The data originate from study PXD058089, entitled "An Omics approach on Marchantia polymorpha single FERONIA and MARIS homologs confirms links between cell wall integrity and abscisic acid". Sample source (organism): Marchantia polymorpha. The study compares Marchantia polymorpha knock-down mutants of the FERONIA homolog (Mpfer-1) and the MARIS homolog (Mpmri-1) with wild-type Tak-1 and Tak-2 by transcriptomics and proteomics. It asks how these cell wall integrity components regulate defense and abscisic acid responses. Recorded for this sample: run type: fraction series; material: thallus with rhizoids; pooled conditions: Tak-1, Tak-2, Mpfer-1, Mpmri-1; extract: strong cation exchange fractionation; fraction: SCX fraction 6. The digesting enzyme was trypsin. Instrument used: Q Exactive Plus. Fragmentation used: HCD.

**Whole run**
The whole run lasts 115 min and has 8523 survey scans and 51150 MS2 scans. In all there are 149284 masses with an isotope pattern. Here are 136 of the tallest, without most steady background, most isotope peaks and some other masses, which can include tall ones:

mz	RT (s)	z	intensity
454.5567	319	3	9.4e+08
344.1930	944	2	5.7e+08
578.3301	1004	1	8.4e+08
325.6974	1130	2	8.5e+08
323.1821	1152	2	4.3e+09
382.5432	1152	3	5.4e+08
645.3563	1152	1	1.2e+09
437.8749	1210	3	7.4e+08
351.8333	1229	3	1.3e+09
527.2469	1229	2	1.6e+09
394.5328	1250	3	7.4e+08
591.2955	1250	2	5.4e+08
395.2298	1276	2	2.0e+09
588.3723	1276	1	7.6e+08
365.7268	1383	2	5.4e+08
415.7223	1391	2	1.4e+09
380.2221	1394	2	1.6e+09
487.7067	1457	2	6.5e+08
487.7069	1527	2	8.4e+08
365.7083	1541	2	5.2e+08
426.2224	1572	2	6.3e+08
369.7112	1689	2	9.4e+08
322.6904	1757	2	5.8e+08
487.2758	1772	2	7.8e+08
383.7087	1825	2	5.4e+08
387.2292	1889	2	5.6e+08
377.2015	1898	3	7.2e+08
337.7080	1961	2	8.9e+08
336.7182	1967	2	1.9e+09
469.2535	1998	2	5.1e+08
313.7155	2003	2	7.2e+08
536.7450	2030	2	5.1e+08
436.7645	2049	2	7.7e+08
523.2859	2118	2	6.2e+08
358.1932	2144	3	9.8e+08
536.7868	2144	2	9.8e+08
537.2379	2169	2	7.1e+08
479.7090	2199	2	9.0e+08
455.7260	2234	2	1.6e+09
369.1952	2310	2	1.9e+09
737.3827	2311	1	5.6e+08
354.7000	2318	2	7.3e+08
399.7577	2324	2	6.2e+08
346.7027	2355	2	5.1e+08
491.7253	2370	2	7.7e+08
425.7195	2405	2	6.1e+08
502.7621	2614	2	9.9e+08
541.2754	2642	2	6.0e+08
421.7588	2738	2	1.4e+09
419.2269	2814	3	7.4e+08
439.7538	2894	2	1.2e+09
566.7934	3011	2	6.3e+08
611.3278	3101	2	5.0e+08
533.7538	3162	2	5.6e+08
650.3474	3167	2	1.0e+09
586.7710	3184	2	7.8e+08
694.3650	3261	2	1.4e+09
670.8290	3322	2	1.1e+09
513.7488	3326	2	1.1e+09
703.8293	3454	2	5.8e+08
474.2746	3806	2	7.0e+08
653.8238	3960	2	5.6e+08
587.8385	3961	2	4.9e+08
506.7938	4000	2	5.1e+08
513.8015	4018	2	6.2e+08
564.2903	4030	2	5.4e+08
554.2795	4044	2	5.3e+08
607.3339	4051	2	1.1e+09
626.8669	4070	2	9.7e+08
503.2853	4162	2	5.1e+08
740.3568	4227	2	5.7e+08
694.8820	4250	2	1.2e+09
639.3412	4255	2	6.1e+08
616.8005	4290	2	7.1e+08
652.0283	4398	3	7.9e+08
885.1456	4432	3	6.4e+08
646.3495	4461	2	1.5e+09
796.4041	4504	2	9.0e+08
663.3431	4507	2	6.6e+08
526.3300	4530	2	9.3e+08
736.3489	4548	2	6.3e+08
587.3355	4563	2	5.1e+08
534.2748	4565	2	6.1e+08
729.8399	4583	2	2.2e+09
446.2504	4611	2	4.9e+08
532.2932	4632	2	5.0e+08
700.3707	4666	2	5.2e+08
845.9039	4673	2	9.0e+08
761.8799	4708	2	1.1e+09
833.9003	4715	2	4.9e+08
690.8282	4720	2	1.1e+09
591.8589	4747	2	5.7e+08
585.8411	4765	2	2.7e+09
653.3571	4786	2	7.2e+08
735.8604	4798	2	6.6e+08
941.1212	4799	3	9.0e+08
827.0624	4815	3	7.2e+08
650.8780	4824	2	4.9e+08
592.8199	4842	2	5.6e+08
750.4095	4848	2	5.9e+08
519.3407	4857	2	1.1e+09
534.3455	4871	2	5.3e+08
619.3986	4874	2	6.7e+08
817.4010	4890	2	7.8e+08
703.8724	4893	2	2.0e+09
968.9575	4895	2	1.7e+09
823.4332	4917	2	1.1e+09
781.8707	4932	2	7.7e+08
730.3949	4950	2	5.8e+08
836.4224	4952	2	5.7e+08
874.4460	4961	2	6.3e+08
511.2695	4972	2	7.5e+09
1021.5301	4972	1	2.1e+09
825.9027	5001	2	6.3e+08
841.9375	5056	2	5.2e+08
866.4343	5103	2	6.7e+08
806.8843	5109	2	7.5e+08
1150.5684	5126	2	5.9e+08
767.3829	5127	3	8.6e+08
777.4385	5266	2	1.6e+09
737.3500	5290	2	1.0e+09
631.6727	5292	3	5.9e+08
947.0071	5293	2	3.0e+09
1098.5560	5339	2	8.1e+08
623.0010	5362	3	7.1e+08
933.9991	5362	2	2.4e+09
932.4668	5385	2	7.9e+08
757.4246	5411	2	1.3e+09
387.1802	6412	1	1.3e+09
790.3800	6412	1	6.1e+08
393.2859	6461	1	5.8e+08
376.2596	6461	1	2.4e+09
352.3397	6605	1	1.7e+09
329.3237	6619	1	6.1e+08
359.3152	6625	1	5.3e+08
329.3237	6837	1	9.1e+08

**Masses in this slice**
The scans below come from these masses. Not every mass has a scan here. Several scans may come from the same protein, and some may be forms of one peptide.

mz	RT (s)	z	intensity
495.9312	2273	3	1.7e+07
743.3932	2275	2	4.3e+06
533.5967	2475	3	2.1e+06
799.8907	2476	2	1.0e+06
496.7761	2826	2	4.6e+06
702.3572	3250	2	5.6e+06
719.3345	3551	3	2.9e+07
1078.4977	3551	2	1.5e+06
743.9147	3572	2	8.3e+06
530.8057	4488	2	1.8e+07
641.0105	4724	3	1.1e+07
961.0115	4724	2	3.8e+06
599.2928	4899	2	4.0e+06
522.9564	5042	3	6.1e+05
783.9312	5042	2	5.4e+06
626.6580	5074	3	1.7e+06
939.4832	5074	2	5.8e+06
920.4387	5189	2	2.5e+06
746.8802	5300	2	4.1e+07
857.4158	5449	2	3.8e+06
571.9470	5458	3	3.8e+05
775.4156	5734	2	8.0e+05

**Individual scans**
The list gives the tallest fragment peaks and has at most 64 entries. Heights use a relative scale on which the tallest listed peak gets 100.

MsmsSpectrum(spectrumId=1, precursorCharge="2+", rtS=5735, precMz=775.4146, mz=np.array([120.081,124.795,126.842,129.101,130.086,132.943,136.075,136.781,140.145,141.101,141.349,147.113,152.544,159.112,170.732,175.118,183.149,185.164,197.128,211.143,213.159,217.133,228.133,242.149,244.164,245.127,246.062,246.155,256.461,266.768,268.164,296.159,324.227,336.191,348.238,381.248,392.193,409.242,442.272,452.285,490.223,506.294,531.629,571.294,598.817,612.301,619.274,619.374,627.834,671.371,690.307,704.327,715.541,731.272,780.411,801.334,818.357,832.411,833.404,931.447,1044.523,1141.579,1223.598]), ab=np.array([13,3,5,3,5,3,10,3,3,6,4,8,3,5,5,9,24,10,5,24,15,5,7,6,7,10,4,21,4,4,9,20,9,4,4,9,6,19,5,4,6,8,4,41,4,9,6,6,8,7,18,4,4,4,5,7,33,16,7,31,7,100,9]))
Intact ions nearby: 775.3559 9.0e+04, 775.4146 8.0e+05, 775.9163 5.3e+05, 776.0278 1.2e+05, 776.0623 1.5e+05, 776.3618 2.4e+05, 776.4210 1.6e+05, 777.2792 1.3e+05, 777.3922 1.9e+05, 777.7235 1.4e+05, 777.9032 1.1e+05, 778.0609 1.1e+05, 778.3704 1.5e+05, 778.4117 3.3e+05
Plausible peptides:
* [-17.0265]-QAILPLIQAEEDAR (99%)
Explained peaks: 175.118 -> y1; 246.155 -> y2; 490.223 -> y4; 690.307 -> y6; 818.357 -> y7; 931.447 -> y8; 1044.523 -> y9; 1141.579 -> y10; 571.294 -> y10^2; 627.834 -> y11^2; 296.159 -> b3; 409.242 -> b4; 506.294 -> b5; 619.374 -> b6; 801.334 -> y7-17; 268.164 -> a3; 381.248 -> a4; 183.149 -> int(LP-28); 211.143 -> int(LP); 242.149 -> int(IQ); 324.227 -> int(ILP); 452.285 -> int(PLIQ)

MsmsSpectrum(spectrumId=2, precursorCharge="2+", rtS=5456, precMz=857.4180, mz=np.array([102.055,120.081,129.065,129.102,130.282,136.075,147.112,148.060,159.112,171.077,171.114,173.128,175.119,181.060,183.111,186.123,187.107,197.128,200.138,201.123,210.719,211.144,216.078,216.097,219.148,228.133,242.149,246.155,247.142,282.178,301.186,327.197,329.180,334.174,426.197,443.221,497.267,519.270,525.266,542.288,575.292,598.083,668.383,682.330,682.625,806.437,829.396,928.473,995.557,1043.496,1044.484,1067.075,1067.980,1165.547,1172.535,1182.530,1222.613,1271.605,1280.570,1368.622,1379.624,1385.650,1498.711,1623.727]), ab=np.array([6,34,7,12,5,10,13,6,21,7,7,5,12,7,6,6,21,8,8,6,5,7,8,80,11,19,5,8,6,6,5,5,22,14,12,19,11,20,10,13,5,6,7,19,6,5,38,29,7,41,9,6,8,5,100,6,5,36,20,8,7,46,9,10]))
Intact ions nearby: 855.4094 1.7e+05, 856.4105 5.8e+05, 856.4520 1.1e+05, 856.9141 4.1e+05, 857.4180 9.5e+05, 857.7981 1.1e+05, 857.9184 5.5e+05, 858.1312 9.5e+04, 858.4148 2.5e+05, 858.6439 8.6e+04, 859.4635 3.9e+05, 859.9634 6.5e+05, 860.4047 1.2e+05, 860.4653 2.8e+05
Plausible peptides:
* TNLNVEDVFYC[+57.0215]IAR (99%)
Explained peaks: 175.119 -> y1; 246.155 -> y2; 519.270 -> y4; 682.330 -> y5; 829.396 -> y6; 928.473 -> y7; 1043.496 -> y8; 1172.535 -> y9; 1271.605 -> y10; 1385.650 -> y11; 1498.711 -> y12; 216.097 -> b2; 329.180 -> b3; 443.221 -> b4; 542.288 -> b5; 1368.622 -> y11-17; 426.197 -> b4-17; 525.266 -> b5-17; 301.186 -> a3; 200.138 -> int(NL-28); 219.148 -> int(VF-28); 228.133 -> int(NL); 247.142 -> int(VF); 102.055 -> imm E; 120.081 -> imm F; 136.075 -> imm Y

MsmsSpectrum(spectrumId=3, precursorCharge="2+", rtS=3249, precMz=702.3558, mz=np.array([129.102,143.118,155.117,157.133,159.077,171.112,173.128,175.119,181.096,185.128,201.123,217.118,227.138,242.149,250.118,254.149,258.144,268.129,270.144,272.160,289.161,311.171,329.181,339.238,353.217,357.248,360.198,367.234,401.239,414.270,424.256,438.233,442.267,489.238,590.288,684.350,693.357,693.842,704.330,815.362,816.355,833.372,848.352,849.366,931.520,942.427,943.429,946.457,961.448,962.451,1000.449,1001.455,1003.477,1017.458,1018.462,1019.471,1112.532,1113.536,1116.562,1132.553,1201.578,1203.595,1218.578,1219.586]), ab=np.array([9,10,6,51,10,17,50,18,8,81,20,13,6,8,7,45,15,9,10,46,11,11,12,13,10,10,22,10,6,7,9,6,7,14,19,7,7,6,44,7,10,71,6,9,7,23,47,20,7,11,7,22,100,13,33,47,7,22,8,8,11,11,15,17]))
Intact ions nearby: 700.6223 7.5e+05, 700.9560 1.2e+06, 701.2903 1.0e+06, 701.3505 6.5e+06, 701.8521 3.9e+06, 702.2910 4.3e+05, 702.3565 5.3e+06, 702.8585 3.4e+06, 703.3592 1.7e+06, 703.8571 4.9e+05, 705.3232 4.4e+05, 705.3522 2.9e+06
Plausible peptides: no peptide assigned

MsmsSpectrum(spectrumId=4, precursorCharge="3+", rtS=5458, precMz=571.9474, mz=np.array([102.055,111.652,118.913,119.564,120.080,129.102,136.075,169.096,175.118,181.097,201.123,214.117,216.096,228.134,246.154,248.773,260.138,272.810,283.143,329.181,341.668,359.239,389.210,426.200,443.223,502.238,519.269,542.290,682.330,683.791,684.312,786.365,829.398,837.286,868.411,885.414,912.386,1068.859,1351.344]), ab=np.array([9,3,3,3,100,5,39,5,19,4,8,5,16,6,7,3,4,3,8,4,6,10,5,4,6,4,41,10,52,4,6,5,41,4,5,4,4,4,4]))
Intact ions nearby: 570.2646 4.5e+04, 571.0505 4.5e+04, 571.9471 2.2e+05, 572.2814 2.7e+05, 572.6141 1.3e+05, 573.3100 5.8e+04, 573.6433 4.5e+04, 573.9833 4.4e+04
Same neutral mass as scan 2, in a different charge state and at about the same time. The peaks in common include scan 2's b3, b4, b5, y1, y2, y4, y5 and y6.
Plausible peptides:
* TNLNVEDVFYC[+57.0215]IAR (99%)
Explained peaks: 175.118 -> y1; 246.154 -> y2; 359.239 -> y3; 519.269 -> y4; 260.138 -> y4^2; 682.330 -> y5; 341.668 -> y5^2; 829.398 -> y6; 216.096 -> b2; 329.181 -> b3; 443.223 -> b4; 542.290 -> b5; 786.365 -> b7; 502.238 -> y4-17; 426.200 -> b4-17; 214.117 -> int(NV); 228.134 -> int(NL); 102.055 -> imm E; 120.080 -> imm F; 136.075 -> imm Y

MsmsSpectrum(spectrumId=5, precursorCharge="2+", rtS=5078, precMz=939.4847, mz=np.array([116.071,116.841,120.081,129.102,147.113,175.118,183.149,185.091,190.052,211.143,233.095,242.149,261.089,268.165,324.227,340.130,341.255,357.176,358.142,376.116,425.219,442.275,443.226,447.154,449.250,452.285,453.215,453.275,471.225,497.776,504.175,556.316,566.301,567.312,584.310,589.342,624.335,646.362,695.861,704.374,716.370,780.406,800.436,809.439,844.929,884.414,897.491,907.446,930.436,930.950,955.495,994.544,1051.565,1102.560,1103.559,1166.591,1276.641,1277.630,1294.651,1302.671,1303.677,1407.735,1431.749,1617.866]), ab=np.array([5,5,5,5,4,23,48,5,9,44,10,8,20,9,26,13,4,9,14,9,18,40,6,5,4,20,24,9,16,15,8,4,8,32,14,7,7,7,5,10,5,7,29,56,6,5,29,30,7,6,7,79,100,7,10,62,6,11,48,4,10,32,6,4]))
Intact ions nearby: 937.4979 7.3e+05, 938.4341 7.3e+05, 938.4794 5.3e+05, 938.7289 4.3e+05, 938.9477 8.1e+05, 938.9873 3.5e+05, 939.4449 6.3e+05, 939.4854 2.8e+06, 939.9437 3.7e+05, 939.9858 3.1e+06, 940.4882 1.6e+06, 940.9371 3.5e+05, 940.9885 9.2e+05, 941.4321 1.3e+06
Plausible peptides:
* EMPILQDGPPPGGFPAVR (99%)
Explained peaks: 175.118 -> y1; 442.275 -> y4; 589.342 -> y5; 646.362 -> y6; 800.436 -> y8; 897.491 -> y9; 449.250 -> y9^2; 994.544 -> y10; 497.776 -> y10^2; 1051.565 -> y11; 1166.591 -> y12; 1294.651 -> y13; 1407.735 -> y14; 704.374 -> y14^2; 1617.866 -> y16; 809.439 -> y16^2; 261.089 -> b2; 358.142 -> b3; 471.225 -> b4; 584.310 -> b5; 884.414 -> b8; 1276.641 -> y13-18; 1277.630 -> y13-17; 695.861 -> y14-17^2; 340.130 -> b3-18; 453.215 -> b4-18; 566.301 -> b5-18; 233.095 -> a2; 556.316 -> a5; 183.149 -> int(PI-28); 211.143 -> int(PI); 242.149 -> int(LQ); 268.165 -> int(PAV); 324.227 -> int(PIL); 357.176 -> int(LQD); 452.285 -> int(PILQ); 567.312 -> int(PILQD); 624.335 -> int(PILQDG); 120.081 -> imm F

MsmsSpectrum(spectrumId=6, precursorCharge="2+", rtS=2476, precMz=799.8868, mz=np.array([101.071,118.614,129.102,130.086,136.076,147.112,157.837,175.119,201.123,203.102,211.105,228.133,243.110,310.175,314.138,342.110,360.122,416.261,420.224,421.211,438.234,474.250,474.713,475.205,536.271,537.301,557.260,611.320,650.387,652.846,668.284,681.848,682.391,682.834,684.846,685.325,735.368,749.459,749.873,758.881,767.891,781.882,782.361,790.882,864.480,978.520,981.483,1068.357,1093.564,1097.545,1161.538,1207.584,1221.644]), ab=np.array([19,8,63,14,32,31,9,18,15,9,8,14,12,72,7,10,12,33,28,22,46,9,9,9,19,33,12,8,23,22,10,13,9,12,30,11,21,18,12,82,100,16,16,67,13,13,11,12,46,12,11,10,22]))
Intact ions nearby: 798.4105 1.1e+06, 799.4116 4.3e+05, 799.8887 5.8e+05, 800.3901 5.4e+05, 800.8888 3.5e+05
Plausible peptides:
* ETM[+15.9949]KDNDVLVQYK (99%)
Explained peaks: 147.112 -> y1; 310.175 -> y2; 438.234 -> y3; 537.301 -> y4; 650.387 -> y5; 749.459 -> y6; 864.480 -> y7; 978.520 -> y8; 1093.564 -> y9; 1221.644 -> y10; 611.320 -> y10^2; 684.846 -> y11^2; 735.368 -> y12^2; 475.205 -> b8^2; 1161.538 -> b10; 129.102 -> y1-18; 130.086 -> y1-17; 420.224 -> y3-18; 421.211 -> y3-17; 652.846 -> y11-64^2; 360.122 -> b3-18; 1097.545 -> b10-64; 203.102 -> a2; 767.891 -> precursor-64^2; 790.882 -> precursor-18^2; 228.133 -> int(VQ); 101.071 -> imm Q; 136.076 -> imm Y

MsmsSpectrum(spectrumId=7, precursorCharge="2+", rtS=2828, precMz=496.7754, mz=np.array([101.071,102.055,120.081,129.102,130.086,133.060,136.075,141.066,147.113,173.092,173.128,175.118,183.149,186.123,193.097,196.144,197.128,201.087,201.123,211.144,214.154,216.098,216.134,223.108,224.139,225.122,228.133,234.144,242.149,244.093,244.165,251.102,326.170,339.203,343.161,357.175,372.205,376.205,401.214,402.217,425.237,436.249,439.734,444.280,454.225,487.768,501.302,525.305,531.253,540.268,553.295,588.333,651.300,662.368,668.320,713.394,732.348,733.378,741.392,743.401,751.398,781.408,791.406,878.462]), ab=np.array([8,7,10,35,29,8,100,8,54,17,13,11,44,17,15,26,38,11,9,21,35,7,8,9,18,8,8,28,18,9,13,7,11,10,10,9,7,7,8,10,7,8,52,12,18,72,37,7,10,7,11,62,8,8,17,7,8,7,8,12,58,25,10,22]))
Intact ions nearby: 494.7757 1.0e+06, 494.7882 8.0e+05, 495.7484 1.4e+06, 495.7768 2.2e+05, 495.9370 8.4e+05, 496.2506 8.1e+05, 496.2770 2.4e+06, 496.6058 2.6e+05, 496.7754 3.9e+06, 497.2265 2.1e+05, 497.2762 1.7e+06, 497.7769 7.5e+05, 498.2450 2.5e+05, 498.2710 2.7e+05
Plausible peptides:
* QLYSGPLSK (99%)
Explained peaks: 147.113 -> y1; 234.144 -> y2; 444.280 -> y4; 501.302 -> y5; 588.333 -> y6; 751.398 -> y7; 376.205 -> y7^2; 242.149 -> b2; 129.102 -> y1-18; 130.086 -> y1-17; 216.134 -> y2-18; 224.139 -> b2-18; 225.122 -> b2-17; 531.253 -> b5-18; 741.392 -> b7-18; 101.071 -> a1; 214.154 -> a2; 487.768 -> precursor-18^2; 173.128 -> int(LS-28); 183.149 -> int(PL-28); 201.123 -> int(LS); 211.144 -> int(PL); 223.108 -> int(YS-28); 251.102 -> int(YS); 136.075 -> imm Y

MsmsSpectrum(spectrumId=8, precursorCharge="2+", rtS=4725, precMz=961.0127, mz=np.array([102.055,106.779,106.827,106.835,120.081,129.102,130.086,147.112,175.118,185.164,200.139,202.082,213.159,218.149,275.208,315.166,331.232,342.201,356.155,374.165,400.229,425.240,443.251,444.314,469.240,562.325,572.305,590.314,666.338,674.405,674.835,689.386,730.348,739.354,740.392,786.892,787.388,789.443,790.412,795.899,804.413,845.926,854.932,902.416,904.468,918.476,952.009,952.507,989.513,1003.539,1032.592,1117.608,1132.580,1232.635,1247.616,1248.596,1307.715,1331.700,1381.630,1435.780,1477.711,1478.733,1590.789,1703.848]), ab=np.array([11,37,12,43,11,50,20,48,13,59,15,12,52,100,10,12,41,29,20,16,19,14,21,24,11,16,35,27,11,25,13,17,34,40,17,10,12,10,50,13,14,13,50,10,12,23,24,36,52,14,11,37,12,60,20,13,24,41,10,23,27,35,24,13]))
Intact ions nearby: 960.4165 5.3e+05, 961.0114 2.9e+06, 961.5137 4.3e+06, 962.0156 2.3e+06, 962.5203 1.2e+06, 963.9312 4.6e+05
Plausible peptides:
* LVETFVDKAEDTELIAK (99%)
Explained peaks: 147.112 -> y1; 218.149 -> y2; 331.232 -> y3; 444.314 -> y4; 674.405 -> y6; 789.443 -> y7; 918.476 -> y8; 989.513 -> y9; 1117.608 -> y10; 1232.635 -> y11; 1331.700 -> y12; 790.412 -> y14^2; 854.932 -> y15^2; 904.468 -> y16^2; 213.159 -> b2; 342.201 -> b3; 443.251 -> b4; 590.314 -> b5; 689.386 -> b6; 804.413 -> b7; 1003.539 -> b9; 1132.580 -> b10; 1247.616 -> b11; 674.835 -> b12^2; 1477.711 -> b13; 739.354 -> b13^2; 1590.789 -> b14; 795.899 -> b14^2; 1703.848 -> b15; 129.102 -> y1-18; 130.086 -> y1-17; 200.139 -> y2-18; 845.926 -> y15-18^2; 425.240 -> b4-18; 572.305 -> b5-18; 730.348 -> b13-18^2; 786.892 -> b14-18^2; 787.388 -> b14-17^2; 185.164 -> a2; 562.325 -> a5; 952.009 -> precursor-18^2; 952.507 -> precursor-17^2; 315.166 -> int(DKA); 102.055 -> imm E; 120.081 -> imm F

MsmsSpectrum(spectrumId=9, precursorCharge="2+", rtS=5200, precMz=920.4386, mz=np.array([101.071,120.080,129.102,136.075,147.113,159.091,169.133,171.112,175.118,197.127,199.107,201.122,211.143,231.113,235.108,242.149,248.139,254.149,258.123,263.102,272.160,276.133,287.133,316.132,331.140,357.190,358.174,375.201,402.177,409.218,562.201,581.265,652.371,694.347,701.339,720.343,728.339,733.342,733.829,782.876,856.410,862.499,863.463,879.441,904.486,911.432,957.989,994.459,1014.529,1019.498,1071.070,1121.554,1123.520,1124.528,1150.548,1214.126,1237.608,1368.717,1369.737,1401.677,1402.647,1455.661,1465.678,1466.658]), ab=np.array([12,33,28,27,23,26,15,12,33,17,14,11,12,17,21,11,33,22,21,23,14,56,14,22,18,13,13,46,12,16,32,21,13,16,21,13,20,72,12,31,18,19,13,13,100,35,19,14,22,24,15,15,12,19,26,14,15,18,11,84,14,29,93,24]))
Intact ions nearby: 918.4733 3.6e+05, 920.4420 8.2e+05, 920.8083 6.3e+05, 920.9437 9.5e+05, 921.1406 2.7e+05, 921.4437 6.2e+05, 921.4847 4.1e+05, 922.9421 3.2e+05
Plausible peptides:
* QFVPAM[+15.9949]MDPILGDYAR (95%)
Explained peaks: 175.118 -> y1; 409.218 -> y3; 581.265 -> y5; 694.347 -> y6; 904.486 -> y8; 1150.548 -> y10; 1465.678 -> y13; 733.342 -> y13^2; 782.876 -> y14^2; 856.410 -> y15^2; 276.133 -> b2; 375.201 -> b3; 1401.677 -> y13-64; 701.339 -> y13-64^2; 258.123 -> b2-18; 357.190 -> b3-18; 358.174 -> b3-17; 101.071 -> a1; 248.139 -> a2; 911.432 -> precursor-18^2; 169.133 -> int(VP-28); 171.112 -> int(LG); 197.127 -> int(VP); 211.143 -> int(PI); 235.108 -> int(YA); 316.132 -> int(PAM[+15.9949]); 562.201 -> int(PAM[+15.9949]MD); 120.080 -> imm F; 136.075 -> imm Y

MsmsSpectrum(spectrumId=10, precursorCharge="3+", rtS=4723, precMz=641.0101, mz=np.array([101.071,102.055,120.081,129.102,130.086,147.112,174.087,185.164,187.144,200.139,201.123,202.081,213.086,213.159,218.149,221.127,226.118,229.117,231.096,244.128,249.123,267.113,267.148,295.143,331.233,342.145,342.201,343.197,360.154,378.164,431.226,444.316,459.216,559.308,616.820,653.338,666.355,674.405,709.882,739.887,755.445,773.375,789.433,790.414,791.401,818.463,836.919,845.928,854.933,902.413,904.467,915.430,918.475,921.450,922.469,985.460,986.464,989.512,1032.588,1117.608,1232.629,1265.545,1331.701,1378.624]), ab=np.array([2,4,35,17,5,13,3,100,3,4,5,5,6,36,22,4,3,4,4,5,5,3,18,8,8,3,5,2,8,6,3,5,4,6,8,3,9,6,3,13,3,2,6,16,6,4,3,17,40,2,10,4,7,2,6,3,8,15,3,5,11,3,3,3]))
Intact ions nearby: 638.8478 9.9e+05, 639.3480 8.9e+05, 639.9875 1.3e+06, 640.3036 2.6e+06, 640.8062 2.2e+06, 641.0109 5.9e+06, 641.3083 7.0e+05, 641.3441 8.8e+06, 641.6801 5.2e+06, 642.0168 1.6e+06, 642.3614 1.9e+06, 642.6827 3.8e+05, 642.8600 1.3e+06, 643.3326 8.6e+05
Same neutral mass as scan 8, in a different charge state and at about the same time. The peaks in common include that scan's y8, y9, y10, y11, y12, y14^2, y15^2 and y16^2.
Plausible peptides:
* LVETFVDKAEDTELIAK (99%)
Explained peaks: 147.112 -> y1; 218.149 -> y2; 331.233 -> y3; 444.316 -> y4; 674.405 -> y6; 789.433 -> y7; 918.475 -> y8; 989.512 -> y9; 1117.608 -> y10; 559.308 -> y10^2; 1232.629 -> y11; 616.820 -> y11^2; 1331.701 -> y12; 666.355 -> y12^2; 739.887 -> y13^2; 790.414 -> y14^2; 854.933 -> y15^2; 904.467 -> y16^2; 213.159 -> b2; 342.201 -> b3; 129.102 -> y1-18; 130.086 -> y1-17; 200.139 -> y2-18; 201.123 -> y2-17; 845.928 -> y15-18^2; 185.164 -> a2; 213.086 -> int(ET-18); 221.127 -> int(TF-28); 229.117 -> int(VE); 231.096 -> int(ET); 244.128 -> int(DK); 249.123 -> int(TF); 343.197 -> int(VDK); 360.154 -> int(ETF-18); 378.164 -> int(ETF); 102.055 -> imm E; 120.081 -> imm F

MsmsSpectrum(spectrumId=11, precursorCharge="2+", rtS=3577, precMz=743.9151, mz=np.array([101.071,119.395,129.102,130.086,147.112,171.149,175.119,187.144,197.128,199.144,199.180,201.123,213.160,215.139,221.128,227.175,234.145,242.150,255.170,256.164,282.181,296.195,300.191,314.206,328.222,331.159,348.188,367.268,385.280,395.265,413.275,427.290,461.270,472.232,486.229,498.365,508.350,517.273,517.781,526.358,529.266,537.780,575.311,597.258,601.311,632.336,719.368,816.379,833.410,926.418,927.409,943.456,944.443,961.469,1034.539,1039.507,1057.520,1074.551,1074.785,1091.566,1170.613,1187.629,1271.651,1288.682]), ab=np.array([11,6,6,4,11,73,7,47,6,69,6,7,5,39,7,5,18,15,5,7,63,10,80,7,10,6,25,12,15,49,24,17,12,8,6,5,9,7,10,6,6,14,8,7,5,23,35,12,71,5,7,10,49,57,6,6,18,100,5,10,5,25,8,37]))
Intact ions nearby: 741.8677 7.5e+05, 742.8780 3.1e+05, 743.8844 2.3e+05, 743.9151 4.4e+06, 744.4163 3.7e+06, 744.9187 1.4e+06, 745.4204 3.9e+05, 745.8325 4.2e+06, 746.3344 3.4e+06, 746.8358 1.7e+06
Plausible peptides:
* VVTILQNSGNLNSK (99%)
Explained peaks: 147.112 -> y1; 234.145 -> y2; 348.188 -> y3; 461.270 -> y4; 575.311 -> y5; 632.336 -> y6; 719.368 -> y7; 833.410 -> y8; 961.469 -> y9; 1074.551 -> y10; 537.780 -> y10^2; 1187.629 -> y11; 1288.682 -> y12; 199.144 -> b2; 300.191 -> b3; 413.275 -> b4; 526.358 -> b5; 129.102 -> y1-18; 130.086 -> y1-17; 331.159 -> y3-17; 816.379 -> y8-17; 943.456 -> y9-18; 944.443 -> y9-17; 472.232 -> y9-18^2; 1057.520 -> y10-17; 529.266 -> y10-17^2; 1170.613 -> y11-17; 1271.651 -> y12-17; 282.181 -> b3-18; 395.265 -> b4-18; 508.350 -> b5-18; 171.149 -> a2; 385.280 -> a4; 498.365 -> a5; 187.144 -> int(TI-28); 197.128 -> int(TI-18); 199.180 -> int(IL-28); 201.123 -> int(VT); 215.139 -> int(TI); 227.175 -> int(IL); 242.150 -> int(LQ); 296.195 -> int(VTI-18); 314.206 -> int(VTI); 328.222 -> int(TIL); 427.290 -> int(VTIL); 101.071 -> imm Q

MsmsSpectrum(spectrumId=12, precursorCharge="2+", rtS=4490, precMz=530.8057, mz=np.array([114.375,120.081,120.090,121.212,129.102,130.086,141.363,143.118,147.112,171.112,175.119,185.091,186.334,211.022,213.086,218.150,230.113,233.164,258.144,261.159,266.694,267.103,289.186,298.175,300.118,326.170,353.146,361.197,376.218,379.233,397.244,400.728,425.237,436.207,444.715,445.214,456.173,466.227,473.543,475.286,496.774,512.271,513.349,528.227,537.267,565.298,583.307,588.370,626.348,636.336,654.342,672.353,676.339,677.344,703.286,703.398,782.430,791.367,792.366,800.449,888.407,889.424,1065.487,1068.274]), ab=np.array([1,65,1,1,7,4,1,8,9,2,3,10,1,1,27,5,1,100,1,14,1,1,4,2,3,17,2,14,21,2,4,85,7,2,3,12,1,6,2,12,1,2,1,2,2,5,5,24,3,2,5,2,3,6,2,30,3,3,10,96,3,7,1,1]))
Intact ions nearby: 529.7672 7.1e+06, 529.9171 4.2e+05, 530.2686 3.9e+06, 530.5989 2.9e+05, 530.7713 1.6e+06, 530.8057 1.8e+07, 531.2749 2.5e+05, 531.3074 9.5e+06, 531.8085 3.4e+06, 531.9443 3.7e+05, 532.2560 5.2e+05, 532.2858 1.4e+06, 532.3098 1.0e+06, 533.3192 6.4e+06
Plausible peptides:
* FIPDLVSAAK (99%)
Explained peaks: 147.112 -> y1; 218.150 -> y2; 289.186 -> y3; 376.218 -> y4; 475.286 -> y5; 588.370 -> y6; 703.398 -> y7; 800.449 -> y8; 400.728 -> y8^2; 261.159 -> b2; 129.102 -> y1-18; 130.086 -> y1-17; 233.164 -> a2; 185.091 -> int(PD-28); 213.086 -> int(PD); 230.113 -> int(SAA); 258.144 -> int(VSA); 326.170 -> int(IPD); 425.237 -> int(PDLV); 512.271 -> int(PDLVS); 583.307 -> int(PDLVSA); 120.081 -> imm F

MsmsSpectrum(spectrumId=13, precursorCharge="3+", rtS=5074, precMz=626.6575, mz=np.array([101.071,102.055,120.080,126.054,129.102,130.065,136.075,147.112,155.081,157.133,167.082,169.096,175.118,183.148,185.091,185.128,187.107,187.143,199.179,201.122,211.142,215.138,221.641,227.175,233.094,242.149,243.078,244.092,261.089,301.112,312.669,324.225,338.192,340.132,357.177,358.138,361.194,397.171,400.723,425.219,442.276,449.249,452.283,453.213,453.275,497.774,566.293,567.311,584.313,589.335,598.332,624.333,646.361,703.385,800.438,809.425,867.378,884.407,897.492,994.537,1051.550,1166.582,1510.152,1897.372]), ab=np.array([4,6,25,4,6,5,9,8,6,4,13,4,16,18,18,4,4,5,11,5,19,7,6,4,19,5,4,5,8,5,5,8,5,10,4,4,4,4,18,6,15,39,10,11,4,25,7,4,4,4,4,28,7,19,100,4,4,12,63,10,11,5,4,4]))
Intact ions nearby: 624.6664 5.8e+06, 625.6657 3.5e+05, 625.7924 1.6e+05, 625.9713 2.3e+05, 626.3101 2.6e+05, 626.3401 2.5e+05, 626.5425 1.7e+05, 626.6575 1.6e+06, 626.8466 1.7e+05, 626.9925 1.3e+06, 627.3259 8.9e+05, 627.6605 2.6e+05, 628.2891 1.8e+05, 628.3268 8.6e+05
The same neutral mass as scan 5, in a different charge state and at about the same time. Recurring here: that scan's y8, y9, y9^2, y10, y10^2, y11, y12 and y16^2.
Plausible peptides:
* EMPILQDGPPPGGFPAVR (99%)
Explained peaks: 175.118 -> y1; 442.276 -> y4; 221.641 -> y4^2; 589.335 -> y5; 646.361 -> y6; 703.385 -> y7; 800.438 -> y8; 400.723 -> y8^2; 897.492 -> y9; 449.249 -> y9^2; 994.537 -> y10; 497.774 -> y10^2; 1051.550 -> y11; 1166.582 -> y12; 809.425 -> y16^2; 261.089 -> b2; 358.138 -> b3; 584.313 -> b5; 884.407 -> b8; 243.078 -> b2-18; 340.132 -> b3-18; 453.213 -> b4-18; 566.293 -> b5-18; 867.378 -> b8-17; 102.055 -> a1; 233.094 -> a2; 155.081 -> int(GP); 169.096 -> int(PA); 183.148 -> int(PI-28); 199.179 -> int(IL-28); 211.142 -> int(PI); 227.175 -> int(IL); 242.149 -> int(LQ); 244.092 -> int(QD); 301.112 -> int(QDG); 324.225 -> int(PIL); 357.177 -> int(LQD); 452.283 -> int(PILQ); 567.311 -> int(PILQD); 624.333 -> int(PILQDG); 101.071 -> imm Q; 120.080 -> imm F

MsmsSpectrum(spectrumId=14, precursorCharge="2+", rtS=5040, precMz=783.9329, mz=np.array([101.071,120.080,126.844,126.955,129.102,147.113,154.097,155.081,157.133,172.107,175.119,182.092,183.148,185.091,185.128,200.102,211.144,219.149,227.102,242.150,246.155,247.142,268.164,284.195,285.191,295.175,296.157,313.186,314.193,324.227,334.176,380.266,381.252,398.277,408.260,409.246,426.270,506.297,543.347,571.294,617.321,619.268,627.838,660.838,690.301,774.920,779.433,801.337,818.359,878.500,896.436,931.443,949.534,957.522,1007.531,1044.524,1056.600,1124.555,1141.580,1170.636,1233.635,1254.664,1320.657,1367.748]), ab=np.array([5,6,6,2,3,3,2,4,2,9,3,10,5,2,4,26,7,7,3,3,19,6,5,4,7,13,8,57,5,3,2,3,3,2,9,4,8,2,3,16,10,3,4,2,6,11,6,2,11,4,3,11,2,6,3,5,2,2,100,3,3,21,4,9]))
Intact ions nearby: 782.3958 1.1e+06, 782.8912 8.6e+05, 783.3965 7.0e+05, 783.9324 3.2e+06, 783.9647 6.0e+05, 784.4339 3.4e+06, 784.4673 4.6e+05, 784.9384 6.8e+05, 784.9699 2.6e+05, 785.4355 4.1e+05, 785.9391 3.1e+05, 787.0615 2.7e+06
Against scan 1, this peptide measures about 17.04 Da heavier. Recurring here: that scan's y2, y6, y7, y8, y9, y10, y10^2 and y11^2. Moved by the same mass: scan 1's b4 to 426.270.
Plausible peptides:
* QAILPLIQAEEDAR (90%)
Explained peaks: 175.119 -> y1; 246.155 -> y2; 619.268 -> y5; 690.301 -> y6; 818.359 -> y7; 931.443 -> y8; 1044.524 -> y9; 1141.580 -> y10; 571.294 -> y10^2; 1254.664 -> y11; 627.838 -> y11^2; 1367.748 -> y12; 200.102 -> b2; 313.186 -> b3; 426.270 -> b4; 801.337 -> y7-17; 1124.555 -> y10-17; 182.092 -> b2-18; 295.175 -> b3-18; 296.157 -> b3-17; 408.260 -> b4-18; 409.246 -> b4-17; 506.297 -> b5-17; 101.071 -> a1; 172.107 -> a2; 285.191 -> a3; 398.277 -> a4; 774.920 -> precursor-18^2; 157.133 -> int(AI-28); 183.148 -> int(LP-28); 185.128 -> int(AI); 211.144 -> int(LP); 242.150 -> int(IQ); 324.227 -> int(ILP)
Probably co-isolated: VFSPEEVSAM[+15.9949]ILTK, 2+, precursor 783.91. Ions: 147.113 -> y1; 247.142 -> b2; 334.176 -> b3; 779.433 -> y7; 878.500 -> y8; 1233.635 -> y11

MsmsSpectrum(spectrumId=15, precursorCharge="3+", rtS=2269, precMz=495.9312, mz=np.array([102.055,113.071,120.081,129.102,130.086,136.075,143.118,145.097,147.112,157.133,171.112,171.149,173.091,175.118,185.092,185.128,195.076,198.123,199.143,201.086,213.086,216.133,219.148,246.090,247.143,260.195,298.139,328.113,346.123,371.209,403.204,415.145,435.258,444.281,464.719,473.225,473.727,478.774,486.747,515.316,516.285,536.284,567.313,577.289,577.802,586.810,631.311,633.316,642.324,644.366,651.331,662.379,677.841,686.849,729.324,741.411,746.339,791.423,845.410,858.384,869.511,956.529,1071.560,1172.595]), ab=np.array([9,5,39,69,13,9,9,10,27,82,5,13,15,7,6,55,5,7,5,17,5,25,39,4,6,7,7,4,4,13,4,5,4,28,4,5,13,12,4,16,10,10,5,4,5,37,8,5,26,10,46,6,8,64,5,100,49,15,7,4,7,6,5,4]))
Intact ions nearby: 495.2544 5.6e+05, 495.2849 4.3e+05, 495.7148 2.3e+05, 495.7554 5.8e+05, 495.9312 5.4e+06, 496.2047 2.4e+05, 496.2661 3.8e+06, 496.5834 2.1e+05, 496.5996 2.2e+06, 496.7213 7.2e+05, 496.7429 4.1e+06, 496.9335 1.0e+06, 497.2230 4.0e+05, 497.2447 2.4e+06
Plausible peptides:
* LAETDSKPEAPSIK (99%)
Explained peaks: 147.112 -> y1; 260.195 -> y2; 444.281 -> y4; 515.316 -> y5; 644.366 -> y6; 741.411 -> y7; 371.209 -> y7^2; 869.511 -> y8; 435.258 -> y8^2; 956.529 -> y9; 478.774 -> y9^2; 1071.560 -> y10; 536.284 -> y10^2; 586.810 -> y11^2; 651.331 -> y12^2; 686.849 -> y13^2; 185.128 -> b2; 129.102 -> y1-18; 130.086 -> y1-17; 577.802 -> y11-18^2; 642.324 -> y12-18^2; 677.841 -> y13-18^2; 157.133 -> a2; 173.091 -> int(AE-28); 185.092 -> int(PS); 198.123 -> int(SK-18); 201.086 -> int(AE); 216.133 -> int(SK); 298.139 -> int(PEA); 328.113 -> int(ETD-18); 346.123 -> int(ETD); 102.055 -> imm E
Probably co-isolated: FVDDLNNR, 2+, precursor 496.74. Ions: 175.118 -> y1; 247.143 -> b2; 403.204 -> y3; 516.285 -> y4; 631.311 -> y5; 746.339 -> y6; 845.410 -> y7

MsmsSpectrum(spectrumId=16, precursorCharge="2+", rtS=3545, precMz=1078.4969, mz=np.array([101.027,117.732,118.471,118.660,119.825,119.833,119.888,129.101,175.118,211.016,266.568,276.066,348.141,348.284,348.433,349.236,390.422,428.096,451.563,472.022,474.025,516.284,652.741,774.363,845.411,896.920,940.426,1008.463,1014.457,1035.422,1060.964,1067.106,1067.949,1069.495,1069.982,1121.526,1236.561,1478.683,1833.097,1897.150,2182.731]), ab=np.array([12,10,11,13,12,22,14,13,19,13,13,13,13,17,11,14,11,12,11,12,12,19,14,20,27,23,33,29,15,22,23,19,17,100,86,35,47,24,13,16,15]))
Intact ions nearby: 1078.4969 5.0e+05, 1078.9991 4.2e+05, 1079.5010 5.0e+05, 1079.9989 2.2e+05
Plausible peptides:
* EFSAQDNKDLYAEEAAAQR (99%)
Explained peaks: 175.118 -> y1; 516.284 -> y5; 774.363 -> y7; 845.411 -> y8; 1008.463 -> y9; 1121.526 -> y10; 1236.561 -> y11; 1478.683 -> y13; 896.920 -> y16^2; 940.426 -> y17^2; 1035.422 -> b9; 1069.495 -> precursor-18^2; 1069.982 -> precursor-17^2

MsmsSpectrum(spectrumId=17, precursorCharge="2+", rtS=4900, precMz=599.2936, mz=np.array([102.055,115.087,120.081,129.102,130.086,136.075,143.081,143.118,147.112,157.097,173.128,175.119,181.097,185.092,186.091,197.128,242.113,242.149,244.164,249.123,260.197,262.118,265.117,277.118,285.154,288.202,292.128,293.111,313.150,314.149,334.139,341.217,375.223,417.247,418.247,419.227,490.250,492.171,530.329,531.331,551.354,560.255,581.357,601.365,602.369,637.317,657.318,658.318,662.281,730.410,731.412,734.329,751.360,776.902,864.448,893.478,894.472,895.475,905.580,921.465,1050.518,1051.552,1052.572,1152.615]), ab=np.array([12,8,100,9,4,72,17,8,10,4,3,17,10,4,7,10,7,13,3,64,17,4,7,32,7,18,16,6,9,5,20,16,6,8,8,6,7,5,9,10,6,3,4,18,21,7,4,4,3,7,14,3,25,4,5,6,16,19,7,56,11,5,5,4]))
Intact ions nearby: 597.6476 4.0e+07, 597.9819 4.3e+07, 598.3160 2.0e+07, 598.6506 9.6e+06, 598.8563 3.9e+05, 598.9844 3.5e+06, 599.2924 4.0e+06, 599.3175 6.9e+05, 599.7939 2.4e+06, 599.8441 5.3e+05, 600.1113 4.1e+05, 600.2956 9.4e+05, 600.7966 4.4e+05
Plausible peptides:
* FEGINFDDLK (99%)
Explained peaks: 147.112 -> y1; 260.197 -> y2; 375.223 -> y3; 490.250 -> y4; 637.317 -> y5; 751.360 -> y6; 864.448 -> y7; 921.465 -> y8; 277.118 -> b2; 334.139 -> b3; 129.102 -> y1-18; 130.086 -> y1-17; 734.329 -> y6-17; 249.123 -> a2; 262.118 -> int(NF); 285.154 -> int(GIN); 492.171 -> int(NFDD); 102.055 -> imm E; 120.081 -> imm F

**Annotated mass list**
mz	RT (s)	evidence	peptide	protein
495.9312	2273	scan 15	LAETDSKPEAPSIK	Uncharacterized protein (A0A176VSB4)
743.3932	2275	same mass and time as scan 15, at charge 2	LAETDSKPEAPSIK	Uncharacterized protein (A0A176VSB4)
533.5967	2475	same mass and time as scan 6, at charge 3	ETM[+15.9949]KDNDVLVQYK	Importin N-terminal domain-containing protein (A0AAF6BVX9)
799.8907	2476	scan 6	ETM[+15.9949]KDNDVLVQYK	Importin N-terminal domain-containing protein (A0AAF6BVX9)
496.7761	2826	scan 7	QLYSGPLSK	Importin N-terminal domain-containing protein (A0AAF6BVX9)
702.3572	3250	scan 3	unassigned	-
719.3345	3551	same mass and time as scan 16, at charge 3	EFSAQDNKDLYAEEAAAQR	Importin N-terminal domain-containing protein (A0AAF6BVX9)
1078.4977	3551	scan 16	EFSAQDNKDLYAEEAAAQR	Importin N-terminal domain-containing protein (A0AAF6BVX9)
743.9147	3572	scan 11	VVTILQNSGNLNSK	Importin N-terminal domain-containing protein (A0AAF6BVX9)
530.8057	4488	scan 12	FIPDLVSAAK	Importin N-terminal domain-containing protein (A0AAF6BVX9)
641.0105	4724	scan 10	LVETFVDKAEDTELIAK	Importin N-terminal domain-containing protein (A0AAF6BVX9)
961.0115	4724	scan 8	LVETFVDKAEDTELIAK	Importin N-terminal domain-containing protein (A0AAF6BVX9)
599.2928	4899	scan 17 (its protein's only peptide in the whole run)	FEGINFDDLK	Uncharacterized protein (A0A176VE55) (rests on one peptide)
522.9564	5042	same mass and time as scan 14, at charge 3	QAILPLIQAEEDAR	NADH dehydrogenase [ubiquinone] 1 alpha subcomplex subunit 13 (A0A176WBV0)
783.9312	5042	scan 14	QAILPLIQAEEDAR	NADH dehydrogenase [ubiquinone] 1 alpha subcomplex subunit 13 (A0A176WBV0)
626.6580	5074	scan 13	EMPILQDGPPPGGFPAVR	NADH dehydrogenase [ubiquinone] 1 alpha subcomplex subunit 13 (A0A176WBV0)
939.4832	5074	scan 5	EMPILQDGPPPGGFPAVR	NADH dehydrogenase [ubiquinone] 1 alpha subcomplex subunit 13 (A0A176WBV0)
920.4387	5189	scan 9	QFVPAM[+15.9949]MDPILGDYAR	Importin N-terminal domain-containing protein (A0AAF6BVX9)
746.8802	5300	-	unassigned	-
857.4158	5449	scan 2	TNLNVEDVFYC[+57.0215]IAR	Uncharacterized protein (A0A176VSB4)
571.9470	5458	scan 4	TNLNVEDVFYC[+57.0215]IAR	Uncharacterized protein (A0A176VSB4)
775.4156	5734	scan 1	[-17.0265]-QAILPLIQAEEDAR	NADH dehydrogenase [ubiquinone] 1 alpha subcomplex subunit 13 (A0A176WBV0)

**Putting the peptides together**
- Scans 1, 5, 13 and 14: 2 peptides of NADH dehydrogenase [ubiquinone] 1 alpha subcomplex subunit 13 (AXG93_773s1000, A0A176WBV0). These scans cover residues 108-125 and 174-187 of its 234 residues.
- Scans 2, 4 and 15: 2 peptides of Uncharacterized protein (AXG93_2997s1090, A0A176VSB4). These scans cover residues 162-175 and 181-194 of its 213 residues.
- Scans 6, 7, 8, 9, 10, 11, 12 and 16: 7 peptides of Importin N-terminal domain-containing protein (Mp_7g03970, A0AAF6BVX9). These scans cover residues 53-66, 139-148, 409-417, 445-457, 760-792 and 1031-1049 of its 1075 residues.